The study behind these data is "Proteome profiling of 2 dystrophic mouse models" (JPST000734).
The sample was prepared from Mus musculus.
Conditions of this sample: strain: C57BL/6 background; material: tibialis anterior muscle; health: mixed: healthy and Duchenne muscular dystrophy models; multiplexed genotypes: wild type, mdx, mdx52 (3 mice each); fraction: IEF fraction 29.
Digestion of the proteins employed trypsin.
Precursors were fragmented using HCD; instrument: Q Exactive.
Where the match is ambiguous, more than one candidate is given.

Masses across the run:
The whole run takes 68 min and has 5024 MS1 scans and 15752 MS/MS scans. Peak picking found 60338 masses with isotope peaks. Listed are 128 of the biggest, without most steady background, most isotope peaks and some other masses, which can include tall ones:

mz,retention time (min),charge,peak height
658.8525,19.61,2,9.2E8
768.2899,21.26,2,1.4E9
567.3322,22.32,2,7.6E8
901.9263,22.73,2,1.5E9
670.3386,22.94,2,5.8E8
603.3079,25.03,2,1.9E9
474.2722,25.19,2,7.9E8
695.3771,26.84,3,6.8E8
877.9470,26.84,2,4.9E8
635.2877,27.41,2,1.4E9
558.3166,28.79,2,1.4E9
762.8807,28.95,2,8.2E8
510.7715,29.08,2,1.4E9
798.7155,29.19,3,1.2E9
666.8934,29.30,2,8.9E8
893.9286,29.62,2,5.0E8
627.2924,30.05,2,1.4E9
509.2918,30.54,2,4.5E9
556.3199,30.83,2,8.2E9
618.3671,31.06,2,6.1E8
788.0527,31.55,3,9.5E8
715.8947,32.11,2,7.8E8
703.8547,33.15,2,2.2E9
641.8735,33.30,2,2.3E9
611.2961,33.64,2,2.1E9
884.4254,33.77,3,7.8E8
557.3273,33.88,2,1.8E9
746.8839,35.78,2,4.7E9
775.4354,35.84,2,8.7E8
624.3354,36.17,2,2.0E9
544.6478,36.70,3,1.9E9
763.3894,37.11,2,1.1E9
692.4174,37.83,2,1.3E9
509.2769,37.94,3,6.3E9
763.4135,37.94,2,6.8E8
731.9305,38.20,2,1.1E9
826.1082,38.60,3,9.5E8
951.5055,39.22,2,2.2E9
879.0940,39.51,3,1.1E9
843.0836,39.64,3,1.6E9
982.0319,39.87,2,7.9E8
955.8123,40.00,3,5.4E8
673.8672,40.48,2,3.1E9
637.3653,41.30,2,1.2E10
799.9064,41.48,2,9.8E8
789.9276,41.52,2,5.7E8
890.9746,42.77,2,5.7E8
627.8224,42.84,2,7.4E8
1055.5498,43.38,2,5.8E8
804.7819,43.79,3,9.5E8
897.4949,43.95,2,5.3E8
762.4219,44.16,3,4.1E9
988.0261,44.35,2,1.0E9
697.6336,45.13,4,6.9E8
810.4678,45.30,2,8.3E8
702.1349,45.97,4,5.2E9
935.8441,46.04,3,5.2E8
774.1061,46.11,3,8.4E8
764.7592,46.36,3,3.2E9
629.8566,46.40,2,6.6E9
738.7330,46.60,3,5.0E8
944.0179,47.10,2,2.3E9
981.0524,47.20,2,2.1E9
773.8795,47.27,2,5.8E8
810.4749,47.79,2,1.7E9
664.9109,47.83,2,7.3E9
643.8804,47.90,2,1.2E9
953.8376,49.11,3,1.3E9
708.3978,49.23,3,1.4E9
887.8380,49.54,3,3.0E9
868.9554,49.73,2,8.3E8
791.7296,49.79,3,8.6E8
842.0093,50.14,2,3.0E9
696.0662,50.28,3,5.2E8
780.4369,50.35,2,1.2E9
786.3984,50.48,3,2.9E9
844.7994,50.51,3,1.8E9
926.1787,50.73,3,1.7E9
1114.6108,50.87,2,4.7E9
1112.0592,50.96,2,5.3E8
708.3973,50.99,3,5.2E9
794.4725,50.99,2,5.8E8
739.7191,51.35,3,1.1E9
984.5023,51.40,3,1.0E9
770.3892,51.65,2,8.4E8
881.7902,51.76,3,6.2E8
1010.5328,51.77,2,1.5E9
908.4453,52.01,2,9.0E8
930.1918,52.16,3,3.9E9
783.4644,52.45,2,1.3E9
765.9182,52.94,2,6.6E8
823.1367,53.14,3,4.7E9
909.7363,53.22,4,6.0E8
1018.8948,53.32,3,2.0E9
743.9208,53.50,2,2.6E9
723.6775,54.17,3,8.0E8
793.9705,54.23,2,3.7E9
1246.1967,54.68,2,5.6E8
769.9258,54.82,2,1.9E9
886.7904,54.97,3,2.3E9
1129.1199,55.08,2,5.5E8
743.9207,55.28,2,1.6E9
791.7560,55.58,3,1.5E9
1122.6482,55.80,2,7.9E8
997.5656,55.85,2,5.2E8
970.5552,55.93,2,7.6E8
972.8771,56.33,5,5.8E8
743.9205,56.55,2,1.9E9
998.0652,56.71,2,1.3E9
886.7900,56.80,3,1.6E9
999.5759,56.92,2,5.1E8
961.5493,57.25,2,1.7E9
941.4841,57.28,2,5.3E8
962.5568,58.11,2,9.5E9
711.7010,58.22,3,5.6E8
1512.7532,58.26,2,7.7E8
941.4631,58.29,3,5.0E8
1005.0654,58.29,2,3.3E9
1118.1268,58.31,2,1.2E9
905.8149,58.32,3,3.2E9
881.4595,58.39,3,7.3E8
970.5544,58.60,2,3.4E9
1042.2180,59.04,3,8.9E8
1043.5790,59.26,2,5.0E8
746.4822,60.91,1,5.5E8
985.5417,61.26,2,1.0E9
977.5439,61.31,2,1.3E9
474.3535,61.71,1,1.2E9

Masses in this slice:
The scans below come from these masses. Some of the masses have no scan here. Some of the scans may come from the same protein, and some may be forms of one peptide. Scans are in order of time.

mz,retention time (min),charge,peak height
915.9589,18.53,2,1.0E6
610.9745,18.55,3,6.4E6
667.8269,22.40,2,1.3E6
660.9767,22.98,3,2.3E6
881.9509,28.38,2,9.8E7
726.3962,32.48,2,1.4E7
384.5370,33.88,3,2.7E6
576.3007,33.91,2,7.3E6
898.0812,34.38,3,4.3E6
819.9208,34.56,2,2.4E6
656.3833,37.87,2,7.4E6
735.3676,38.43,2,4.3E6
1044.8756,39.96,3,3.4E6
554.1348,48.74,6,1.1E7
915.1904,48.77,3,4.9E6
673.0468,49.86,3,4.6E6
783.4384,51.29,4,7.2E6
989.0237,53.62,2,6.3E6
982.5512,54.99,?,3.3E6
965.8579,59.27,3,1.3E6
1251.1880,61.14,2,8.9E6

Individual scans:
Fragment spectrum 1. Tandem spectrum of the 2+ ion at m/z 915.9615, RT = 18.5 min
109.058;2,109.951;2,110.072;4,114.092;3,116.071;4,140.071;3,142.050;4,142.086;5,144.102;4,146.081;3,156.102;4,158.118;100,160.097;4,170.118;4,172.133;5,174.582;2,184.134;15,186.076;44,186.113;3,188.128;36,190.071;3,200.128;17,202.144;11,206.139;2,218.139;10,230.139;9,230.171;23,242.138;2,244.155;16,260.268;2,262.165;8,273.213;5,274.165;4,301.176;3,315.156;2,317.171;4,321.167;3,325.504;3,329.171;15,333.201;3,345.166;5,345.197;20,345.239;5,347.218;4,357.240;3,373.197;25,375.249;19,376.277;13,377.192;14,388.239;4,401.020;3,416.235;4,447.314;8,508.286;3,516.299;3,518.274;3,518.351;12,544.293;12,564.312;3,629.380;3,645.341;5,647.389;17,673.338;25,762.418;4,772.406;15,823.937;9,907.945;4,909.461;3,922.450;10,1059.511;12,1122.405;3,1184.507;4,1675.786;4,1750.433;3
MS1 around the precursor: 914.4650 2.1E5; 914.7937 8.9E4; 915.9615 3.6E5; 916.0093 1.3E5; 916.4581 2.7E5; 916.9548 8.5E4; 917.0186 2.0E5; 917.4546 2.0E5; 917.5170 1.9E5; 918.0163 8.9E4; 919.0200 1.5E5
Fragment assignments: 110.072 -> immonium H; 230.171 -> tag ion; 345.197 -> b1; 376.277 -> y1; 388.239 -> a2; 416.235 -> b2; 447.314 -> y2; 516.299 -> a3; 518.351 -> y3; 544.293 -> b3; 629.380 -> y4-18; 645.341 -> a4; 647.389 -> y4; 673.338 -> b4; 762.418 -> y5; 772.406 -> b5; 909.461 -> b6; 922.450 -> y6; 1059.511 -> y7
Shortlist:
- (tmt)-DAQEVHC(cam)DEAAK(tmt)	confident, 99%

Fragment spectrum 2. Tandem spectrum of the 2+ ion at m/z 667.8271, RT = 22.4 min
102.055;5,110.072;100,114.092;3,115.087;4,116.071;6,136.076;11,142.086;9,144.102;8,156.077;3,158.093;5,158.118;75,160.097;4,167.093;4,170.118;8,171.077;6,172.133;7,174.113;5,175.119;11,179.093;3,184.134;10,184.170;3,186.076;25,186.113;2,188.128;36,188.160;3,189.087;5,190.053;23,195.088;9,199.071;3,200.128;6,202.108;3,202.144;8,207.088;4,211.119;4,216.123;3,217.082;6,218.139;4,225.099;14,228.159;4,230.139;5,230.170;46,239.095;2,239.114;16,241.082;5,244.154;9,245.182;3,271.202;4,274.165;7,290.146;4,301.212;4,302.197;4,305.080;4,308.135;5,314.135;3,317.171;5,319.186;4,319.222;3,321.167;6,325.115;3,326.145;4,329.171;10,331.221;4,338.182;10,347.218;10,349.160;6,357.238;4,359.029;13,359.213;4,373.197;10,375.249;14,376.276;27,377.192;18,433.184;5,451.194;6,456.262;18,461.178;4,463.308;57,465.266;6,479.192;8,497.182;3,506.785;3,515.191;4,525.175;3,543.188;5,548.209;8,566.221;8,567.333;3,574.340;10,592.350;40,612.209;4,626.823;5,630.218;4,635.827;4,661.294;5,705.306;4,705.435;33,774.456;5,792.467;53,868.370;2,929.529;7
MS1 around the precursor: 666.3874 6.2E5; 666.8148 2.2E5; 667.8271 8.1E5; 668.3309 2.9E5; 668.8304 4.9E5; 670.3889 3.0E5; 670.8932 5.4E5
Fragment assignments: 102.055 -> immonium E; 110.072 -> immonium H; 190.053 -> b1; 230.170 -> tag ion; 241.082 -> b2-64; 305.080 -> b2; 308.135 -> internal THS-18; 326.145 -> internal THS; 338.182 -> internal HSL; 376.276 -> y1; 456.262 -> y6-18^2; 463.308 -> y2; 465.266 -> y6^2; 479.192 -> b4-64; 506.785 -> y7-18^2; 515.191 -> a4; 525.175 -> b4-18; 543.188 -> b4; 566.221 -> b5-64; 574.340 -> y3-18; 592.350 -> y3; 612.209 -> b5-18; 630.218 -> b5; 635.827 -> prec-64^2; 705.435 -> y4; 774.456 -> y5-18; 792.467 -> y5; 929.529 -> y6
Shortlist:
- (ac)-M(ox)DTHSLESK(tmt)	confident, 99%

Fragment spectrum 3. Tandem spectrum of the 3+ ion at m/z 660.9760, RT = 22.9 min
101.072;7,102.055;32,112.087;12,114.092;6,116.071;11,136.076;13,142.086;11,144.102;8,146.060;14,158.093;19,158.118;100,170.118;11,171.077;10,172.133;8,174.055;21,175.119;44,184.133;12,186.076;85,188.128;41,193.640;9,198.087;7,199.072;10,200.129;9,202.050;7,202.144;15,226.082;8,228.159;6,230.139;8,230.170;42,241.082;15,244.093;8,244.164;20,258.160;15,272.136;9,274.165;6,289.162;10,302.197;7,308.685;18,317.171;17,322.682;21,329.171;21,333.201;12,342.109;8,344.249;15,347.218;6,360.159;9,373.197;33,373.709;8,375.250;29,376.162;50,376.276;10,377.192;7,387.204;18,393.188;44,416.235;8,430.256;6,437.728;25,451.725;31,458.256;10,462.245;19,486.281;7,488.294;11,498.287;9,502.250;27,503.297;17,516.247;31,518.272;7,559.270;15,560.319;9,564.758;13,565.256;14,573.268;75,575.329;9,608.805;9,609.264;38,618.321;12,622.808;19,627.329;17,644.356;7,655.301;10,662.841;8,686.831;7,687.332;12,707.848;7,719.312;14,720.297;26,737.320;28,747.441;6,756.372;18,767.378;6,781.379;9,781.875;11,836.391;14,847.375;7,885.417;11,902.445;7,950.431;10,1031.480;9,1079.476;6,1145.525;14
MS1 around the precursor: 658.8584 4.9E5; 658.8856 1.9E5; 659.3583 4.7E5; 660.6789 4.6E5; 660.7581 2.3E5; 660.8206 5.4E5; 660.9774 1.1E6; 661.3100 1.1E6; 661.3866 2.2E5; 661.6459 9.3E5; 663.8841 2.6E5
Fragment assignments: 101.072 -> immonium Q; 102.055 -> immonium E; 112.087 -> immonium R-17; 158.093 -> y1-17; 175.119 -> y1; 193.640 -> b1^2; 230.170 -> tag ion; 258.160 -> b2^2; 322.682 -> b3^2; 360.159 -> y5-18^2; 376.162 -> y2-17; 387.204 -> b4^2; 393.188 -> y2; 451.725 -> b5^2; 498.287 -> b2-17; 516.247 -> b6^2; 564.758 -> b7-17^2; 565.256 -> b7-17^2 isotope; 573.268 -> b7^2; 609.264 -> y4; 622.808 -> b8^2; 627.329 -> b3-17; 644.356 -> b3; 655.301 -> prec-17^3; 686.831 -> b9^2; 719.312 -> y5-18; 720.297 -> y5-17; 737.320 -> y5; 756.372 -> b4-17; 836.391 -> y6; 885.417 -> b5-17; 902.445 -> b5; 950.431 -> y7; 1031.480 -> b6; 1079.476 -> y8; 1145.525 -> b7
Shortlist:
- (tmt)-REEEEENVQSEW(diox)R	fairly confident, 90%

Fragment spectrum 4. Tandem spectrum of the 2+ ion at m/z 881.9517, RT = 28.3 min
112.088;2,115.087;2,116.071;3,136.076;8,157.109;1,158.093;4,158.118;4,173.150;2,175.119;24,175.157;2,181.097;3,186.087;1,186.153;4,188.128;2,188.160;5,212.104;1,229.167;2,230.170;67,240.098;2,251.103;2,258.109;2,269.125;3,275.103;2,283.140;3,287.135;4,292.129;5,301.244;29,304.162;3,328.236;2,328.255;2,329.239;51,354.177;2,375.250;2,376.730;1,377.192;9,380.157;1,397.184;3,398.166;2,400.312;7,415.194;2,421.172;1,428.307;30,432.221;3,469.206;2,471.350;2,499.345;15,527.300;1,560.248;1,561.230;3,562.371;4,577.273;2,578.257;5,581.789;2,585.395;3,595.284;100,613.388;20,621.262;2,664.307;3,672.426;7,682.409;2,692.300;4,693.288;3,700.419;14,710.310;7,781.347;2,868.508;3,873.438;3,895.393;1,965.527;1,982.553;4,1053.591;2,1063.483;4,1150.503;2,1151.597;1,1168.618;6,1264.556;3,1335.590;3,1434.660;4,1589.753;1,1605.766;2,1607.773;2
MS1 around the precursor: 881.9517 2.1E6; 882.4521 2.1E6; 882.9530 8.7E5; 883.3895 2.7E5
Fragment assignments: 112.088 -> immonium R-17; 136.076 -> immonium Y; 157.109 -> y1-18; 158.093 -> y1-17; 175.119 -> y1; 186.087 -> internal AN; 230.170 -> tag ion; 240.098 -> internal QE-18; 258.109 -> internal QE; 283.140 -> internal PAN; 287.135 -> y2-17; 292.129 -> internal YQ; 301.244 -> a1; 304.162 -> y2; 329.239 -> b1; 354.177 -> internal PANA; 400.312 -> a2; 415.194 -> y3-17; 421.172 -> internal YQE; 428.307 -> b2; 432.221 -> y3; 469.206 -> internal PANAD; 471.350 -> a3; 499.345 -> b3; 577.273 -> y4-18; 578.257 -> y4-17; 585.395 -> a4; 595.284 -> y4; 613.388 -> b4; 672.426 -> a5; 682.409 -> b5-18; 692.300 -> y5-18; 693.288 -> y5-17; 700.419 -> b5; 710.310 -> y5; 781.347 -> y6; 868.508 -> b7; 873.438 -> prec-17^2; 895.393 -> y7; 965.527 -> b8-17; 982.553 -> b8; 1053.591 -> b9; 1063.483 -> y9; 1150.503 -> y10; 1151.597 -> b10-17; 1168.618 -> b10; 1264.556 -> y11; 1335.590 -> y12; 1434.660 -> y13
Shortlist:
- (tmt)-VVANSPANADYQER	confident, 99%

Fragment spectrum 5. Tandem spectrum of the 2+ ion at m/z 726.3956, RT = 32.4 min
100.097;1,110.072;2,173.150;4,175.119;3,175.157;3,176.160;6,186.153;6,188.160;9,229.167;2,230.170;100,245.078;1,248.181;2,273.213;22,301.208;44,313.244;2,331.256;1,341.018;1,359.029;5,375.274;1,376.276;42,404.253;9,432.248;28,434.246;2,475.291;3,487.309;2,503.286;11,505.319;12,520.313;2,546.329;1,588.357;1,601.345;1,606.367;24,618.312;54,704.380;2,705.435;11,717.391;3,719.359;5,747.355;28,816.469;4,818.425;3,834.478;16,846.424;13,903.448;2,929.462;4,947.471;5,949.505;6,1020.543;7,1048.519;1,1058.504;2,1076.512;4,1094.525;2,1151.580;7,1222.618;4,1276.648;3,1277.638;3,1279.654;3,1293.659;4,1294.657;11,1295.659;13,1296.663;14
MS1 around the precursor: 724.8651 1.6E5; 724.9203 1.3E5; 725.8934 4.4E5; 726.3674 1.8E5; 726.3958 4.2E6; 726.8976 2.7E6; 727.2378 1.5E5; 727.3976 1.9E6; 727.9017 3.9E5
Fragment assignments: 230.170 -> tag ion; 245.078 -> internal DE; 273.213 -> a1; 301.208 -> b1; 376.276 -> y1; 404.253 -> a2; 432.248 -> b2; 475.291 -> a3; 487.309 -> y2-18; 503.286 -> b3; 505.319 -> y2; 588.357 -> y3-18; 606.367 -> y3; 618.312 -> b4; 705.435 -> y4; 717.391 -> prec-18^2; 719.359 -> a5; 747.355 -> b5; 816.469 -> y5-18; 818.425 -> a6; 834.478 -> y5; 846.424 -> b6; 929.462 -> b7-18; 947.471 -> b7; 949.505 -> y6; 1020.543 -> y7; 1048.519 -> a8; 1058.504 -> b8-18; 1076.512 -> b8; 1151.580 -> y8
Shortlist:
- (tmt)-AMADEVTEK(tmt)	confident, 99%

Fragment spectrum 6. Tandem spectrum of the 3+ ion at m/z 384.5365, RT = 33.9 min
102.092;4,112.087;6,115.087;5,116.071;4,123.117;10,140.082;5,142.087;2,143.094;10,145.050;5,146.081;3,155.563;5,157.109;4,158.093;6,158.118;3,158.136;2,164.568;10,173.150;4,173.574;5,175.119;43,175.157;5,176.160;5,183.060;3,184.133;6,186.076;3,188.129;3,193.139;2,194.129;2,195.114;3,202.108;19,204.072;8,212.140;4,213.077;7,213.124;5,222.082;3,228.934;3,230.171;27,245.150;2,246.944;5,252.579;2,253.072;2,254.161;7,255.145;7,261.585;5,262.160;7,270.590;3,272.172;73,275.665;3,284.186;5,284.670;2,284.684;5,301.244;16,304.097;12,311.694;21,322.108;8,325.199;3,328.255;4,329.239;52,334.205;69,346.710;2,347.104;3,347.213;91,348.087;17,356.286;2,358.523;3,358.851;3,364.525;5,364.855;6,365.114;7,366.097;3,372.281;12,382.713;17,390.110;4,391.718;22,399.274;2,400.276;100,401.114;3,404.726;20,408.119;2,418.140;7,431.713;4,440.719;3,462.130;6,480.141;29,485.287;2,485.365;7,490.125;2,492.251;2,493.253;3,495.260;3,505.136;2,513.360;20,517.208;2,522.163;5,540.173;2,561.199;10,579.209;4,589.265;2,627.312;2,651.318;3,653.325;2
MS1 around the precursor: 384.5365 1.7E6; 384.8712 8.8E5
Fragment assignments: 112.087 -> immonium R-17; 157.109 -> y1-18; 158.093 -> y1-17; 175.119 -> y1; 204.072 -> y3-18^2; 213.077 -> y3^2; 230.171 -> tag ion; 254.161 -> y2-18; 255.145 -> y2-17; 261.585 -> y4-18^2; 270.590 -> y4^2; 272.172 -> y2; 301.244 -> a1; 329.239 -> b1; 372.281 -> a2; 400.276 -> b2; 408.119 -> y3-17; 485.365 -> a3; 513.360 -> b3; 522.163 -> y4-18; 540.173 -> y4
Shortlist:
- (tmt)-VAIVDDPR + a calcium ion in place of two protons (+37.947 Da) (site open)	fairly confident, 90%

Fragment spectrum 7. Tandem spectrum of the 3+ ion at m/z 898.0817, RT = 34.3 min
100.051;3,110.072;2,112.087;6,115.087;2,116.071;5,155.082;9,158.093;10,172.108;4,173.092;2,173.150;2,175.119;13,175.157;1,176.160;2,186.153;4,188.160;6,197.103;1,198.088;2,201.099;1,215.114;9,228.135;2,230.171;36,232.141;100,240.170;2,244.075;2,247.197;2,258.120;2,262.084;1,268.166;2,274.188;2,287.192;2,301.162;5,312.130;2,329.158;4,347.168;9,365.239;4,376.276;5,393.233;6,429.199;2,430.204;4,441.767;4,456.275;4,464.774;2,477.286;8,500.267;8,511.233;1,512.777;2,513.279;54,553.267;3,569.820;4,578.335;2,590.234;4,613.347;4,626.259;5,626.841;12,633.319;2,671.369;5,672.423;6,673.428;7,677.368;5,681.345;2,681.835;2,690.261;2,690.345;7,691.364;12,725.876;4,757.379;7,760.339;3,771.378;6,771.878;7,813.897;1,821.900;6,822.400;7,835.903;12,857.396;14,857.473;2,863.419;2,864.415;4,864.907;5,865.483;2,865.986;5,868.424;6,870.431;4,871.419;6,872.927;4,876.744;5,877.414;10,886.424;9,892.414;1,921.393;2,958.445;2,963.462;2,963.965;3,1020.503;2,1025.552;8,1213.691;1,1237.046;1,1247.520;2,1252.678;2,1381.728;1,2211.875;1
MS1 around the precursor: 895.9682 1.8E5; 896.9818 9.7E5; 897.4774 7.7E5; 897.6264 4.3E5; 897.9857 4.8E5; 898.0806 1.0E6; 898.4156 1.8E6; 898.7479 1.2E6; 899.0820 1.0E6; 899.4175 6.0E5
Fragment assignments: 112.087 -> immonium R-17; 155.082 -> internal PG; 158.093 -> y1-17; 175.119 -> y1; 215.114 -> y2-17; 228.135 -> internal IN; 230.171 -> tag ion; 232.141 -> y2; 268.166 -> internal PGI; 329.158 -> y3-18; 347.168 -> y3; 365.239 -> a1; 393.233 -> b1; 430.204 -> y4-64; 513.279 -> b4^2; 553.267 -> b2; 569.820 -> b5^2; 590.234 -> y5-64; 626.841 -> b6^2; 690.261 -> internal PGIC(cam)M(ox)N(deam); 691.364 -> b7^2; 760.339 -> y7-64; 771.378 -> b8^2; 771.878 -> b8^2 isotope; 835.903 -> b9^2; 857.396 -> y8-64; 876.744 -> prec-64^3; 877.414 -> b10-18^2; 886.424 -> b10^2; 921.393 -> y8; 958.445 -> y9-64; 963.462 -> b12^2; 963.965 -> b12^2 isotope; 1025.552 -> b4; 1247.520 -> y11-64; 1252.678 -> b6; 1381.728 -> b7
Shortlist:
- (tmt)-YC(cam)K(tmt)DINEC(cam)ETPGIC(cam)M(ox)N(deam)GR	fairly confident, 85%
- (tmt)-YC(cam)K(tmt)DINEC(cam)ETP(ox)GIC(cam)MN(deam)GR	doubtful, 15%
These differ only in where the modification sits.

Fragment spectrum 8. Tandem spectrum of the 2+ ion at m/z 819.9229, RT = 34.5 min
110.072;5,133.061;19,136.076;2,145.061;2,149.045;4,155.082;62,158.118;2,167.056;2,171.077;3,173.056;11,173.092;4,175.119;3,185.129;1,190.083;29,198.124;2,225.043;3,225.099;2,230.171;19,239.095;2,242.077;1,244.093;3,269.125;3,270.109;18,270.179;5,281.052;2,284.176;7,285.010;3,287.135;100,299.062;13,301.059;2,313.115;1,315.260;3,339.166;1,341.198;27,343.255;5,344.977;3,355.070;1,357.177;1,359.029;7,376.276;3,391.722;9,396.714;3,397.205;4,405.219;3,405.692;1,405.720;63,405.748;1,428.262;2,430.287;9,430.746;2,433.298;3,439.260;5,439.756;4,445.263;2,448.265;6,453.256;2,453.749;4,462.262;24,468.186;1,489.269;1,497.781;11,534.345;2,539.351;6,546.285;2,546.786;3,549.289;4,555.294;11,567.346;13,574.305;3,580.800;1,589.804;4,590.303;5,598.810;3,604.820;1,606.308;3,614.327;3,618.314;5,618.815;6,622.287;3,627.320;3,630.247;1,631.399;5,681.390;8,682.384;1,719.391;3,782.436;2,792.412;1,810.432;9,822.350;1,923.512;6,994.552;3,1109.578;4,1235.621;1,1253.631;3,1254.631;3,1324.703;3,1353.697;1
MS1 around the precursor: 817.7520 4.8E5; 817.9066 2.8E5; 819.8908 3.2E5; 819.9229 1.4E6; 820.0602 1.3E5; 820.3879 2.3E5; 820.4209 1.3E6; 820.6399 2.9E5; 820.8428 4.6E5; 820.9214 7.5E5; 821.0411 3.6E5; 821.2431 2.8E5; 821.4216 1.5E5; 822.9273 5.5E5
Fragment assignments: 110.072 -> immonium H; 133.061 -> y1; 145.061 -> internal SG; 155.082 -> internal PG; 173.056 -> y2-17; 185.129 -> internal LA; 190.083 -> y2; 225.099 -> internal SH; 230.171 -> tag ion; 244.093 -> internal NE; 269.125 -> y3-18; 270.109 -> y3-17; 287.135 -> y3; 315.260 -> a1; 339.166 -> internal NEL-18; 343.255 -> b1; 357.177 -> internal NEL; 430.287 -> b2; 468.186 -> internal SHNE; 489.269 -> b7-17^2; 497.781 -> b7^2; 539.351 -> a3; 546.285 -> b8-18^2; 546.786 -> b8-17^2; 555.294 -> b8^2; 567.346 -> b3; 589.804 -> b9-18^2; 590.303 -> b9-18^2 isotope; 598.810 -> b9^2; 618.314 -> b10-18^2; 618.815 -> b10-18^2 isotope; 627.320 -> b10^2; 681.390 -> b4; 782.436 -> a5; 810.432 -> b5; 923.512 -> b6; 994.552 -> b7; 1109.578 -> b8; 1235.621 -> b10-18; 1253.631 -> b10; 1254.631 -> b10 isotope
Shortlist:
- (tmt)-LSHNELADSGVPGN	confident, 99%

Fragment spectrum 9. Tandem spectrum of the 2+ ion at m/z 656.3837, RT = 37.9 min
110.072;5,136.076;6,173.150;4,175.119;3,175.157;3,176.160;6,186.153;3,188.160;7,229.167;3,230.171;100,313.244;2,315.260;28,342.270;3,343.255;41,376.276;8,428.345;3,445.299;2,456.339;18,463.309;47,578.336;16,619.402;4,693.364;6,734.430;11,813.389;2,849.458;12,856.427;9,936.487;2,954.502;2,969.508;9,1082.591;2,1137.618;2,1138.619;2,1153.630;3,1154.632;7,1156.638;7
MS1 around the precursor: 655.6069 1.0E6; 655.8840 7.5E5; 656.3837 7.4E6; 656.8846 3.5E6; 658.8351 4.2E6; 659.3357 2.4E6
Fragment assignments: 136.076 -> immonium Y; 230.171 -> tag ion; 315.260 -> a1; 343.255 -> b1; 376.276 -> y1; 428.345 -> a2; 445.299 -> y2-18; 456.339 -> b2; 463.309 -> y2; 578.336 -> y3; 619.402 -> b3; 693.364 -> y4; 734.430 -> b4; 849.458 -> b5; 856.427 -> y5; 936.487 -> b6; 969.508 -> y6
Shortlist:
- (tmt)-IIYDDSK(tmt)	confident, 99%

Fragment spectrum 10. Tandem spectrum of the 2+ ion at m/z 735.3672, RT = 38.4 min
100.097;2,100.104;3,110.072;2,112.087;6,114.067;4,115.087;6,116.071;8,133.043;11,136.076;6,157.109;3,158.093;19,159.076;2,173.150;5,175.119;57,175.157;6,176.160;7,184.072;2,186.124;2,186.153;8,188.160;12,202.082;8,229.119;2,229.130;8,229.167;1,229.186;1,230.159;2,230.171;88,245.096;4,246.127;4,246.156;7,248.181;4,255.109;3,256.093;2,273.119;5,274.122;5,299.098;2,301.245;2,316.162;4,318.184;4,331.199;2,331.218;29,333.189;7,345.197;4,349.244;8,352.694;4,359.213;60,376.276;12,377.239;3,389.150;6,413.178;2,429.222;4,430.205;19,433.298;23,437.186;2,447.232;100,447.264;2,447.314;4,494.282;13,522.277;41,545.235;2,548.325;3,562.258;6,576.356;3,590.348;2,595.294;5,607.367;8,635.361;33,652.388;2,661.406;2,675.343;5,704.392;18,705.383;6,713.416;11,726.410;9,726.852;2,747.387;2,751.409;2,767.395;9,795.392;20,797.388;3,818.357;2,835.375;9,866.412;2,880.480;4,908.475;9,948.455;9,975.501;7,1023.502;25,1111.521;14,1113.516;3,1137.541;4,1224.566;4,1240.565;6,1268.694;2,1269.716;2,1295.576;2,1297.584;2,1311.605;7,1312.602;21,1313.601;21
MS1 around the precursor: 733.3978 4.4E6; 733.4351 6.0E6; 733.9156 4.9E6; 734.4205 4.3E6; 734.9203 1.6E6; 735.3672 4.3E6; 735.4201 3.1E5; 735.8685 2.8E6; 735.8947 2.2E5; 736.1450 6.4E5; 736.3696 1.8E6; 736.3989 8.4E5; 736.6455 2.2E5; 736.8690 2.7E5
Fragment assignments: 112.087 -> immonium R-17; 133.043 -> immonium C(cam); 136.076 -> immonium Y; 157.109 -> y1-18; 158.093 -> y1-17; 159.076 -> internal SA; 175.119 -> y1; 184.072 -> internal NS-18; 202.082 -> internal NS; 229.119 -> internal LD; 229.130 -> y2-17; 230.171 -> tag ion; 246.127 -> internal LC(cam)-28; 246.156 -> y2; 273.119 -> y5-17^2; 274.122 -> internal LC(cam); 316.162 -> y3-17; 331.218 -> a1; 333.189 -> y3; 359.213 -> b1; 389.150 -> internal C(cam)LD; 429.222 -> y4-18; 430.205 -> y4-17; 437.186 -> internal YLC(cam); 447.232 -> y4; 494.282 -> a2; 522.277 -> b2; 545.235 -> y5-17; 562.258 -> y5; 607.367 -> a3; 635.361 -> b3; 675.343 -> y6; 726.852 -> prec-17^2; 767.395 -> a4; 795.392 -> b4; 835.375 -> y7; 880.480 -> a5; 908.475 -> b5; 948.455 -> y8; 1023.502 -> b6; 1111.521 -> y9; 1137.541 -> b7
Shortlist:
- (tmt)-EYLC(cam)LDNSAR	confident, 99%

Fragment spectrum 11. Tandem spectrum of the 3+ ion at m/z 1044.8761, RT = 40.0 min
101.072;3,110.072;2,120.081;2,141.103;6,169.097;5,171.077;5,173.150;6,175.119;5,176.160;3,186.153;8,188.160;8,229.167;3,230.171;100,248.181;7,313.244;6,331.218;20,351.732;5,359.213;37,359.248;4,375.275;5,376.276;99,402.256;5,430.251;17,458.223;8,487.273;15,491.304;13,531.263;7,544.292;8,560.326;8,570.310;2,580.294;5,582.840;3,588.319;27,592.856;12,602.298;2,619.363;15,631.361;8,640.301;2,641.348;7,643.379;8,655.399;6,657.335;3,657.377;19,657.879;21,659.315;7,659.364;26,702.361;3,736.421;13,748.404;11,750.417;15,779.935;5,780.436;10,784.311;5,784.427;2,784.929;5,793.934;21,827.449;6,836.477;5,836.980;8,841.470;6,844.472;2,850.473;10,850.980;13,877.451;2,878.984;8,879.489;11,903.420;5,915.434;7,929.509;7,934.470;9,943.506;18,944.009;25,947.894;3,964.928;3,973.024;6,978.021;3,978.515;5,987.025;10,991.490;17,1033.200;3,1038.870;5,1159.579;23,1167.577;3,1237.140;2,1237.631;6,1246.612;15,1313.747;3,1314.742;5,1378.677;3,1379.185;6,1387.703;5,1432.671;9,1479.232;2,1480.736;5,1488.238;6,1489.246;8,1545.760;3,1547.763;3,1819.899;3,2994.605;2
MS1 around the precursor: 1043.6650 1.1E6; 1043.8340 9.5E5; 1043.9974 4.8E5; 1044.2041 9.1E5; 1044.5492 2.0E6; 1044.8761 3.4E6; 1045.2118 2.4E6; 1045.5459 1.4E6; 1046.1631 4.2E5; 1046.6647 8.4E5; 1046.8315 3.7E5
Fragment assignments: 101.072 -> immonium Q; 141.103 -> internal AP-28; 169.097 -> internal AP; 230.171 -> tag ion; 331.218 -> a1; 359.213 -> b1; 359.248 -> y1-17; 376.276 -> y1; 402.256 -> a2; 430.251 -> b2; 487.273 -> b3; 491.304 -> y2; 560.326 -> a4; 570.310 -> b4-18; 580.294 -> y9^2; 588.319 -> b4; 592.856 -> b8^2; 619.363 -> y3; 641.348 -> b5-18; 655.399 -> internal PAK(tmt)E; 657.377 -> b9^2; 657.879 -> b9^2 isotope; 748.404 -> y4; 750.417 -> b10^2; 784.929 -> b11-18^2; 793.934 -> b11^2; 827.449 -> b7; 841.470 -> b12-18^2; 850.473 -> b12^2; 850.980 -> b12^2 isotope; 877.451 -> y5; 878.984 -> b13^2; 879.489 -> b13^2 isotope; 934.470 -> y6; 943.506 -> b14^2; 944.009 -> b14^2 isotope; 978.021 -> b15-18^2; 978.515 -> b15-17^2; 987.025 -> b15^2; 991.490 -> y7; 1038.870 -> prec-17^3; 1159.579 -> y9; 1237.140 -> y19^2; 1237.631 -> y19^2 isotope; 1246.612 -> y10; 1313.747 -> b9; 1314.742 -> b9 isotope; 1378.677 -> b23^2; 1379.185 -> b23^2 isotope; 1432.671 -> y12; 1545.760 -> y13
Shortlist:
- (tmt)-EAGTAPAK(tmt)EWSLGESPAGGEEQDK(tmt) isolated at M+1	confident, 99%

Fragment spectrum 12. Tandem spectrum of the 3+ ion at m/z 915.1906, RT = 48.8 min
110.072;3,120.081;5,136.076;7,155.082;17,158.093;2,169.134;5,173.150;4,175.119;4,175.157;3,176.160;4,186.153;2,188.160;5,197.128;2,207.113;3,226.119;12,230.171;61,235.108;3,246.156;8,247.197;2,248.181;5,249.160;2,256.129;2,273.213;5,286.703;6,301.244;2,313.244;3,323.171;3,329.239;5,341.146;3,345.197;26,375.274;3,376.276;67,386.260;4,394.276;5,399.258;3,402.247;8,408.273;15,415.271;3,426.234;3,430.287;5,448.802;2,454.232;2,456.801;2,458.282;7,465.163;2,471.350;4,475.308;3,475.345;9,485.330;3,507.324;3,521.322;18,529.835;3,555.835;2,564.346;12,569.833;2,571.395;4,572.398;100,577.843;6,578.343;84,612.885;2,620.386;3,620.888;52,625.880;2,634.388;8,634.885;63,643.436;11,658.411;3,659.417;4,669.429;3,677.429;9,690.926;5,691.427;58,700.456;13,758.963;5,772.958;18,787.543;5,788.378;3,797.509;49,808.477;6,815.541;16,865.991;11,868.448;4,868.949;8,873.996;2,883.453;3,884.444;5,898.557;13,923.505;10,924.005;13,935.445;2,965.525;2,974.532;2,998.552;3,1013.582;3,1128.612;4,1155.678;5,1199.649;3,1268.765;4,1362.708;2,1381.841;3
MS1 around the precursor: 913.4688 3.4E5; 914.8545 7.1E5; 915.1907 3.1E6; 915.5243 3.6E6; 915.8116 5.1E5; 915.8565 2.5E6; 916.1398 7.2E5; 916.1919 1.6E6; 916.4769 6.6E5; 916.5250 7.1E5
Fragment assignments: 136.076 -> immonium Y; 155.082 -> internal PG; 169.134 -> internal PV-28; 197.128 -> internal PV; 207.113 -> internal YA-28; 226.119 -> internal PGA; 230.171 -> tag ion; 235.108 -> internal YA; 256.129 -> internal TPG; 286.703 -> y3^2; 323.171 -> internal PGAP; 341.146 -> internal PEN; 345.197 -> b1; 376.276 -> y1; 399.258 -> y6^2; 408.273 -> b3^2; 430.287 -> a2; 454.232 -> internal PENI; 456.801 -> b4^2; 458.282 -> b2; 465.163 -> internal YADD; 471.350 -> internal LK(tmt); 475.345 -> y2; 521.322 -> b5^2; 569.833 -> b6-17^2; 572.398 -> y3; 578.343 -> b6^2; 625.880 -> b7-18^2; 634.885 -> b7^2; 643.436 -> y4; 691.427 -> b8^2; 700.456 -> y5; 772.958 -> b9^2; 787.543 -> a3; 797.509 -> y6; 808.477 -> b10^2; 815.541 -> b3; 865.991 -> b11^2; 898.557 -> y7; 923.505 -> b12^2; 924.005 -> b12^2 isotope; 1013.582 -> y8; 1128.612 -> y9; 1155.678 -> b6; 1199.649 -> y10; 1268.765 -> b7; 1362.708 -> y11; 1381.841 -> b8
Shortlist:
- (tmt)-DLK(tmt)PENILYADDTPGAPVK(tmt)	confident, 99%

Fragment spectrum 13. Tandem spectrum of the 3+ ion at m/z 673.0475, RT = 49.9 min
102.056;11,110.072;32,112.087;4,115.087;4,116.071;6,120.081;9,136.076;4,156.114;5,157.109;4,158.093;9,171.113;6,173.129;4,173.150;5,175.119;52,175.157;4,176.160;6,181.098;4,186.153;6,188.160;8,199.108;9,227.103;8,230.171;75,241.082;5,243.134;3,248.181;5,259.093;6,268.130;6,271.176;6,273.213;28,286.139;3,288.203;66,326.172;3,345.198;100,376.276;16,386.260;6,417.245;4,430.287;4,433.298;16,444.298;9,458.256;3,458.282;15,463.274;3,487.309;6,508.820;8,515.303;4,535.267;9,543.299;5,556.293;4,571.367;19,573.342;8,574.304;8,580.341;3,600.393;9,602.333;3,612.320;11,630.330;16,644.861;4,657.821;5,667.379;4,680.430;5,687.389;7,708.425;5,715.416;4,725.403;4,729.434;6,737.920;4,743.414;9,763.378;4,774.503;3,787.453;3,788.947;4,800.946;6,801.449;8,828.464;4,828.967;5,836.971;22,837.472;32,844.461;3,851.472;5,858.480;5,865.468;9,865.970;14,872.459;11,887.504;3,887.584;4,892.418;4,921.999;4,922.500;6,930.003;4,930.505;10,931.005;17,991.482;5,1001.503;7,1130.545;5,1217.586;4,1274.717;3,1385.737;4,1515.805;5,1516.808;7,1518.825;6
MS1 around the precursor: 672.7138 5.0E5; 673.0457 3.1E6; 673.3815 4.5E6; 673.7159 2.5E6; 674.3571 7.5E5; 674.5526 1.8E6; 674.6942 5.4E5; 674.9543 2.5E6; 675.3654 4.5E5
Fragment assignments: 102.056 -> immonium E; 112.087 -> immonium R-17; 157.109 -> y1-18; 158.093 -> y1-17; 171.113 -> internal PT-28; 175.119 -> y1; 181.098 -> internal PT-18; 199.108 -> internal PT; 230.171 -> tag ion; 241.082 -> internal EE-18; 243.134 -> internal LE; 259.093 -> internal EE; 268.130 -> internal PTS-18; 271.176 -> y2-17; 286.139 -> internal PTS; 288.203 -> y2; 345.198 -> b1; 417.245 -> y3; 444.298 -> y5^2; 487.309 -> internal K(tmt)E; 508.820 -> y6^2; 515.303 -> a3; 543.299 -> b3; 573.342 -> y7^2; 600.393 -> internal EIK(tmt); 602.333 -> a4; 612.320 -> b4-18; 630.330 -> b4; 715.416 -> a5; 725.403 -> b5-18; 729.434 -> internal EEIK(tmt); 737.920 -> y10^2; 743.414 -> b5; 774.503 -> y4; 800.946 -> b10^2; 801.449 -> b10^2 isotope; 828.464 -> y12-17^2; 828.967 -> y12-17^2 isotope; 836.971 -> y12^2; 837.472 -> y12^2 isotope; 844.461 -> a6; 865.468 -> b11^2; 865.970 -> b11^2 isotope; 872.459 -> b6; 887.584 -> y5; 1001.503 -> b7; 1130.545 -> b8; 1274.717 -> y8
Shortlist:
- (tmt)-DPTSLEEEIK(tmt)EIR	confident, 99%

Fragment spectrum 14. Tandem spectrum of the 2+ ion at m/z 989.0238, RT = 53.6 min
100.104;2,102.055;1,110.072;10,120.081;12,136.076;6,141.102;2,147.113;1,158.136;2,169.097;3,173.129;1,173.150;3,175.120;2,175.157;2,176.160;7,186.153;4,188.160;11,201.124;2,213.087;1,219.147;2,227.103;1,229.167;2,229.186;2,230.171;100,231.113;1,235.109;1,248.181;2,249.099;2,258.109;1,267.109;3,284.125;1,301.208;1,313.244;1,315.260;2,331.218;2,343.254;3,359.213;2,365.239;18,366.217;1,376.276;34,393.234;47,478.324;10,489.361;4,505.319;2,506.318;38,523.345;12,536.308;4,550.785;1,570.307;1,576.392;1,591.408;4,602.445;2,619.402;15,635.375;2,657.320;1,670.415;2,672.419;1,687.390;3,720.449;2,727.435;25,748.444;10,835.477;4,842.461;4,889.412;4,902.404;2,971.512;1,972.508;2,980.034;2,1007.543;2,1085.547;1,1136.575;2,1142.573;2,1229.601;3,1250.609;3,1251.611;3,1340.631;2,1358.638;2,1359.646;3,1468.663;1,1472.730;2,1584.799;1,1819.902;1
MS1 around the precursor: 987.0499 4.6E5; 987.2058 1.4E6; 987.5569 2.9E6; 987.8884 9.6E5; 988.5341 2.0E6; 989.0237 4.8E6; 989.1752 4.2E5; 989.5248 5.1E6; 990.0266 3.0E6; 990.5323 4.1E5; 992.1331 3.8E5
Fragment assignments: 102.055 -> immonium E; 120.081 -> immonium F; 136.076 -> immonium Y; 230.171 -> tag ion; 365.239 -> a1; 376.276 -> y1; 393.234 -> b1; 478.324 -> a2; 506.318 -> b2; 523.345 -> y2; 591.408 -> a3; 619.402 -> b3; 670.415 -> y3; 720.449 -> a4; 727.435 -> y4; 748.444 -> b4; 835.477 -> b5; 842.461 -> y5; 971.512 -> y6; 1085.547 -> y7; 1142.573 -> y8; 1229.601 -> y9; 1250.609 -> b9; 1251.611 -> b9 isotope; 1340.631 -> y10-18; 1358.638 -> y10; 1359.646 -> y10 isotope; 1584.799 -> y12
Shortlist:
- (tmt)-YLIESGNEDGFFK(tmt)	confident, 99%

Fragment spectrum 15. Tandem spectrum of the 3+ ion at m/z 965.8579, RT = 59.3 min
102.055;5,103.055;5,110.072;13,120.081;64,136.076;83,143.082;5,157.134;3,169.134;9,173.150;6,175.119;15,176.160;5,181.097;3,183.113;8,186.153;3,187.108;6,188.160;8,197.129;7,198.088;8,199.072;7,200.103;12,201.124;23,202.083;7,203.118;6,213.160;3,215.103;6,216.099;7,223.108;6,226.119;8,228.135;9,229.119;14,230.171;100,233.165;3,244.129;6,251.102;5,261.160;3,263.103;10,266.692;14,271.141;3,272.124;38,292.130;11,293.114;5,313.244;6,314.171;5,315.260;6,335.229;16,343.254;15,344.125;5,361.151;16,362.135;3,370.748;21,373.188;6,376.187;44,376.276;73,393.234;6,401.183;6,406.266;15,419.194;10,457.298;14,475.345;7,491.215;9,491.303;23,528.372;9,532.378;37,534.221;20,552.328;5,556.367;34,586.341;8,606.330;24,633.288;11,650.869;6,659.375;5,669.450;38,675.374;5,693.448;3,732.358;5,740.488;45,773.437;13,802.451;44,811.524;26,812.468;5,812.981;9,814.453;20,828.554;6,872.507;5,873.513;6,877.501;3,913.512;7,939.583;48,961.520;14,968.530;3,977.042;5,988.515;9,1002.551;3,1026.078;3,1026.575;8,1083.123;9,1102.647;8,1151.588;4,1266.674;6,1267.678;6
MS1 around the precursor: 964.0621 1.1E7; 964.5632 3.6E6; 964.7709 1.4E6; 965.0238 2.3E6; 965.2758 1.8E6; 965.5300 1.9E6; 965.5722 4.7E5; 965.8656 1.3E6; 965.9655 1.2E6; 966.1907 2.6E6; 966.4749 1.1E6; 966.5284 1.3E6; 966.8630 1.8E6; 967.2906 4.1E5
Fragment assignments: 102.055 -> immonium E; 136.076 -> immonium Y; 230.171 -> tag ion; 271.141 -> internal AAQ; 315.260 -> a1; 343.254 -> b1; 376.276 -> y1; 457.298 -> b2; 491.303 -> y2; 528.372 -> a3; 556.367 -> b3; 606.330 -> y3; 669.450 -> b4; 740.488 -> b5; 802.451 -> y5; 811.524 -> b6; 939.583 -> b7; 988.515 -> y7; 1102.647 -> b8; 1151.588 -> y8
Shortlist:
- (tmt)-INVLAAQYQSLLNSYGEPVDDK(tmt)	confident, 99%

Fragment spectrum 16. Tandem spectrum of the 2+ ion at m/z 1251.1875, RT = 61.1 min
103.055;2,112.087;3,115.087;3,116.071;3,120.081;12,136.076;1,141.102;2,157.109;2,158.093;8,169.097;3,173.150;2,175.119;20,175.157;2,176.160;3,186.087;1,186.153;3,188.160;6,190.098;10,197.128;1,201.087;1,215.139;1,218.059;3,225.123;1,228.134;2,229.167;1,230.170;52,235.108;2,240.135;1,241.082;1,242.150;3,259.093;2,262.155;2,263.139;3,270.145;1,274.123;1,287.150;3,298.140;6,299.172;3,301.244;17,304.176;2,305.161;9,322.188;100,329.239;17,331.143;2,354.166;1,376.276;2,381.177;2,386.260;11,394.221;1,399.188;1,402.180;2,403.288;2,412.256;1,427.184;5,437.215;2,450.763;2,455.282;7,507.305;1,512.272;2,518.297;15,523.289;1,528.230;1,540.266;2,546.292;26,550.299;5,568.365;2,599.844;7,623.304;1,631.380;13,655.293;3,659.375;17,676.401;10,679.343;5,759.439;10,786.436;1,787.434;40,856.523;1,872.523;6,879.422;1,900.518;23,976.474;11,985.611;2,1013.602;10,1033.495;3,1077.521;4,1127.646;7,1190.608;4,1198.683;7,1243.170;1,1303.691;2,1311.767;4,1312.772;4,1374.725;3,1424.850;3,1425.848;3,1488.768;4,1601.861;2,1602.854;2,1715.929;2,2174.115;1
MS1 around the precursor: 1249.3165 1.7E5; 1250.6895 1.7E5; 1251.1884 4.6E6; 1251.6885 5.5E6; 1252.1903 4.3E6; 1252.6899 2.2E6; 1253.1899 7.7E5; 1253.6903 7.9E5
Fragment assignments: 112.087 -> immonium R-17; 120.081 -> immonium F; 141.102 -> internal PA-28; 157.109 -> y1-18; 158.093 -> y1-17; 169.097 -> internal PA; 175.119 -> y1; 186.087 -> internal NA; 197.128 -> internal IT-18; 201.087 -> internal AE; 215.139 -> internal IT; 218.059 -> internal GC(cam); 228.134 -> internal IN; 230.170 -> tag ion; 241.082 -> internal EE-18; 242.150 -> internal LQ; 259.093 -> internal EE; 270.145 -> internal TPA; 274.123 -> internal C(cam)L; 298.140 -> internal PAE; 299.172 -> internal INA; 301.244 -> a1; 304.176 -> y2-18; 305.161 -> y2-17; 322.188 -> y2; 329.239 -> b1; 331.143 -> internal GC(cam)L; 386.260 -> b2; 399.188 -> internal TPAE; 402.180 -> internal C(cam)LQ; 412.256 -> internal LINA; 427.184 -> internal PAEE; 437.215 -> y3; 518.297 -> a3; 540.266 -> internal PAEEL; 546.292 -> b3; 550.299 -> y4; 631.380 -> a4; 655.293 -> internal PAEELD; 659.375 -> b4; 679.343 -> y5; 759.439 -> a5; 787.434 -> b5; 872.523 -> a6; 879.422 -> y7; 900.518 -> b6; 976.474 -> y8; 985.611 -> a7; 1013.602 -> b7; 1077.521 -> y9; 1127.646 -> b8; 1190.608 -> y10; 1198.683 -> b9; 1303.691 -> y11; 1311.767 -> b10; 1312.772 -> b10 isotope; 1374.725 -> y12; 1424.850 -> b11; 1425.848 -> b11 isotope; 1488.768 -> y13; 1601.861 -> y14; 1602.854 -> y14 isotope
Shortlist:
- (tmt)-VGC(cam)LQLINALITPAEELDFR	confident, 99%

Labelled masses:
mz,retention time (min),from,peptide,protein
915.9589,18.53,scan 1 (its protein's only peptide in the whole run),(tmt)-DAQEVHC(cam)DEAAK(tmt),Btd (rests on one peptide)
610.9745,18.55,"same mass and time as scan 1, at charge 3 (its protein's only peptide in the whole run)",(tmt)-DAQEVHC(cam)DEAAK(tmt),Btd (rests on one peptide)
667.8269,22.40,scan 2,(ac)-M(ox)DTHSLESK(tmt),Svil
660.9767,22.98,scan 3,(tmt)-REEEEENVQSEW(diox)R,Svil
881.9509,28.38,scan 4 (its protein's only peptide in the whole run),(tmt)-VVANSPANADYQER,Ldb3 (or a close relative) (rests on one peptide)
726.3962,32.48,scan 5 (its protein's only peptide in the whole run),(tmt)-AMADEVTEK(tmt),Cav1 (rests on one peptide)
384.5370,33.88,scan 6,"(tmt)-VAIVDDPR, carrying a calcium ion in place of two protons (+37.947 Da) at an undetermined site",Mybpc1
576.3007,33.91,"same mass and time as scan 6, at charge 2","(tmt)-VAIVDDPR and a calcium ion in place of two protons (+37.947 Da), position not fixed by the fragments",Mybpc1
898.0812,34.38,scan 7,(tmt)-YC(cam)K(tmt)DINEC(cam)ETPGIC(cam)M(ox)N(deam)GR (site uncertain),Fbn1
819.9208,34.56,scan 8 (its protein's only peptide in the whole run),(tmt)-LSHNELADSGVPGN,Lum (rests on one peptide)
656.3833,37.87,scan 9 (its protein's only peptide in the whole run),(tmt)-IIYDDSK(tmt),Gucy1b1 (rests on one peptide)
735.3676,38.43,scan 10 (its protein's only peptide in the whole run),(tmt)-EYLC(cam)LDNSAR,Cemip2 (rests on one peptide)
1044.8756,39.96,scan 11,(tmt)-EAGTAPAK(tmt)EWSLGESPAGGEEQDK(tmt) isolated at M+1,Mybpc1
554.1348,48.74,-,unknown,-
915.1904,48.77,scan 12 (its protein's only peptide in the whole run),(tmt)-DLK(tmt)PENILYADDTPGAPVK(tmt),Rps6ka4 (rests on one peptide)
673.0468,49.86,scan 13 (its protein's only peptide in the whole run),(tmt)-DPTSLEEEIK(tmt)EIR,Gpat4 (rests on one peptide)
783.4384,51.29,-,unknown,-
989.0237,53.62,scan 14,(tmt)-YLIESGNEDGFFK(tmt),Fbn1
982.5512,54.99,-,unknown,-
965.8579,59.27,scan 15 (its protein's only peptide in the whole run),(tmt)-INVLAAQYQSLLNSYGEPVDDK(tmt),Dnm1l (rests on one peptide)
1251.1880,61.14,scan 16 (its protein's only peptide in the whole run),(tmt)-VGC(cam)LQLINALITPAEELDFR,Diaph1 (rests on one peptide)

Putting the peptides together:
- Scans 2 and 3: 2 peptides of Supervillin (Svil, Q8K4L3). These scans cover residues 88-96 and 1826-1838 of its 2170 residues.
- Scans 6 and 11: 2 peptides of Myosin-binding protein C, slow-type (Mybpc1, Q6P6L5). These scans cover residues 27-50 and 1068-1075 of its 1124 residues.
- Scans 7 and 14: 2 peptides of Fibrillin-1 (Fbn1, Q61554). These scans cover residues 612-629 and 2795-2807 of its 2873 residues.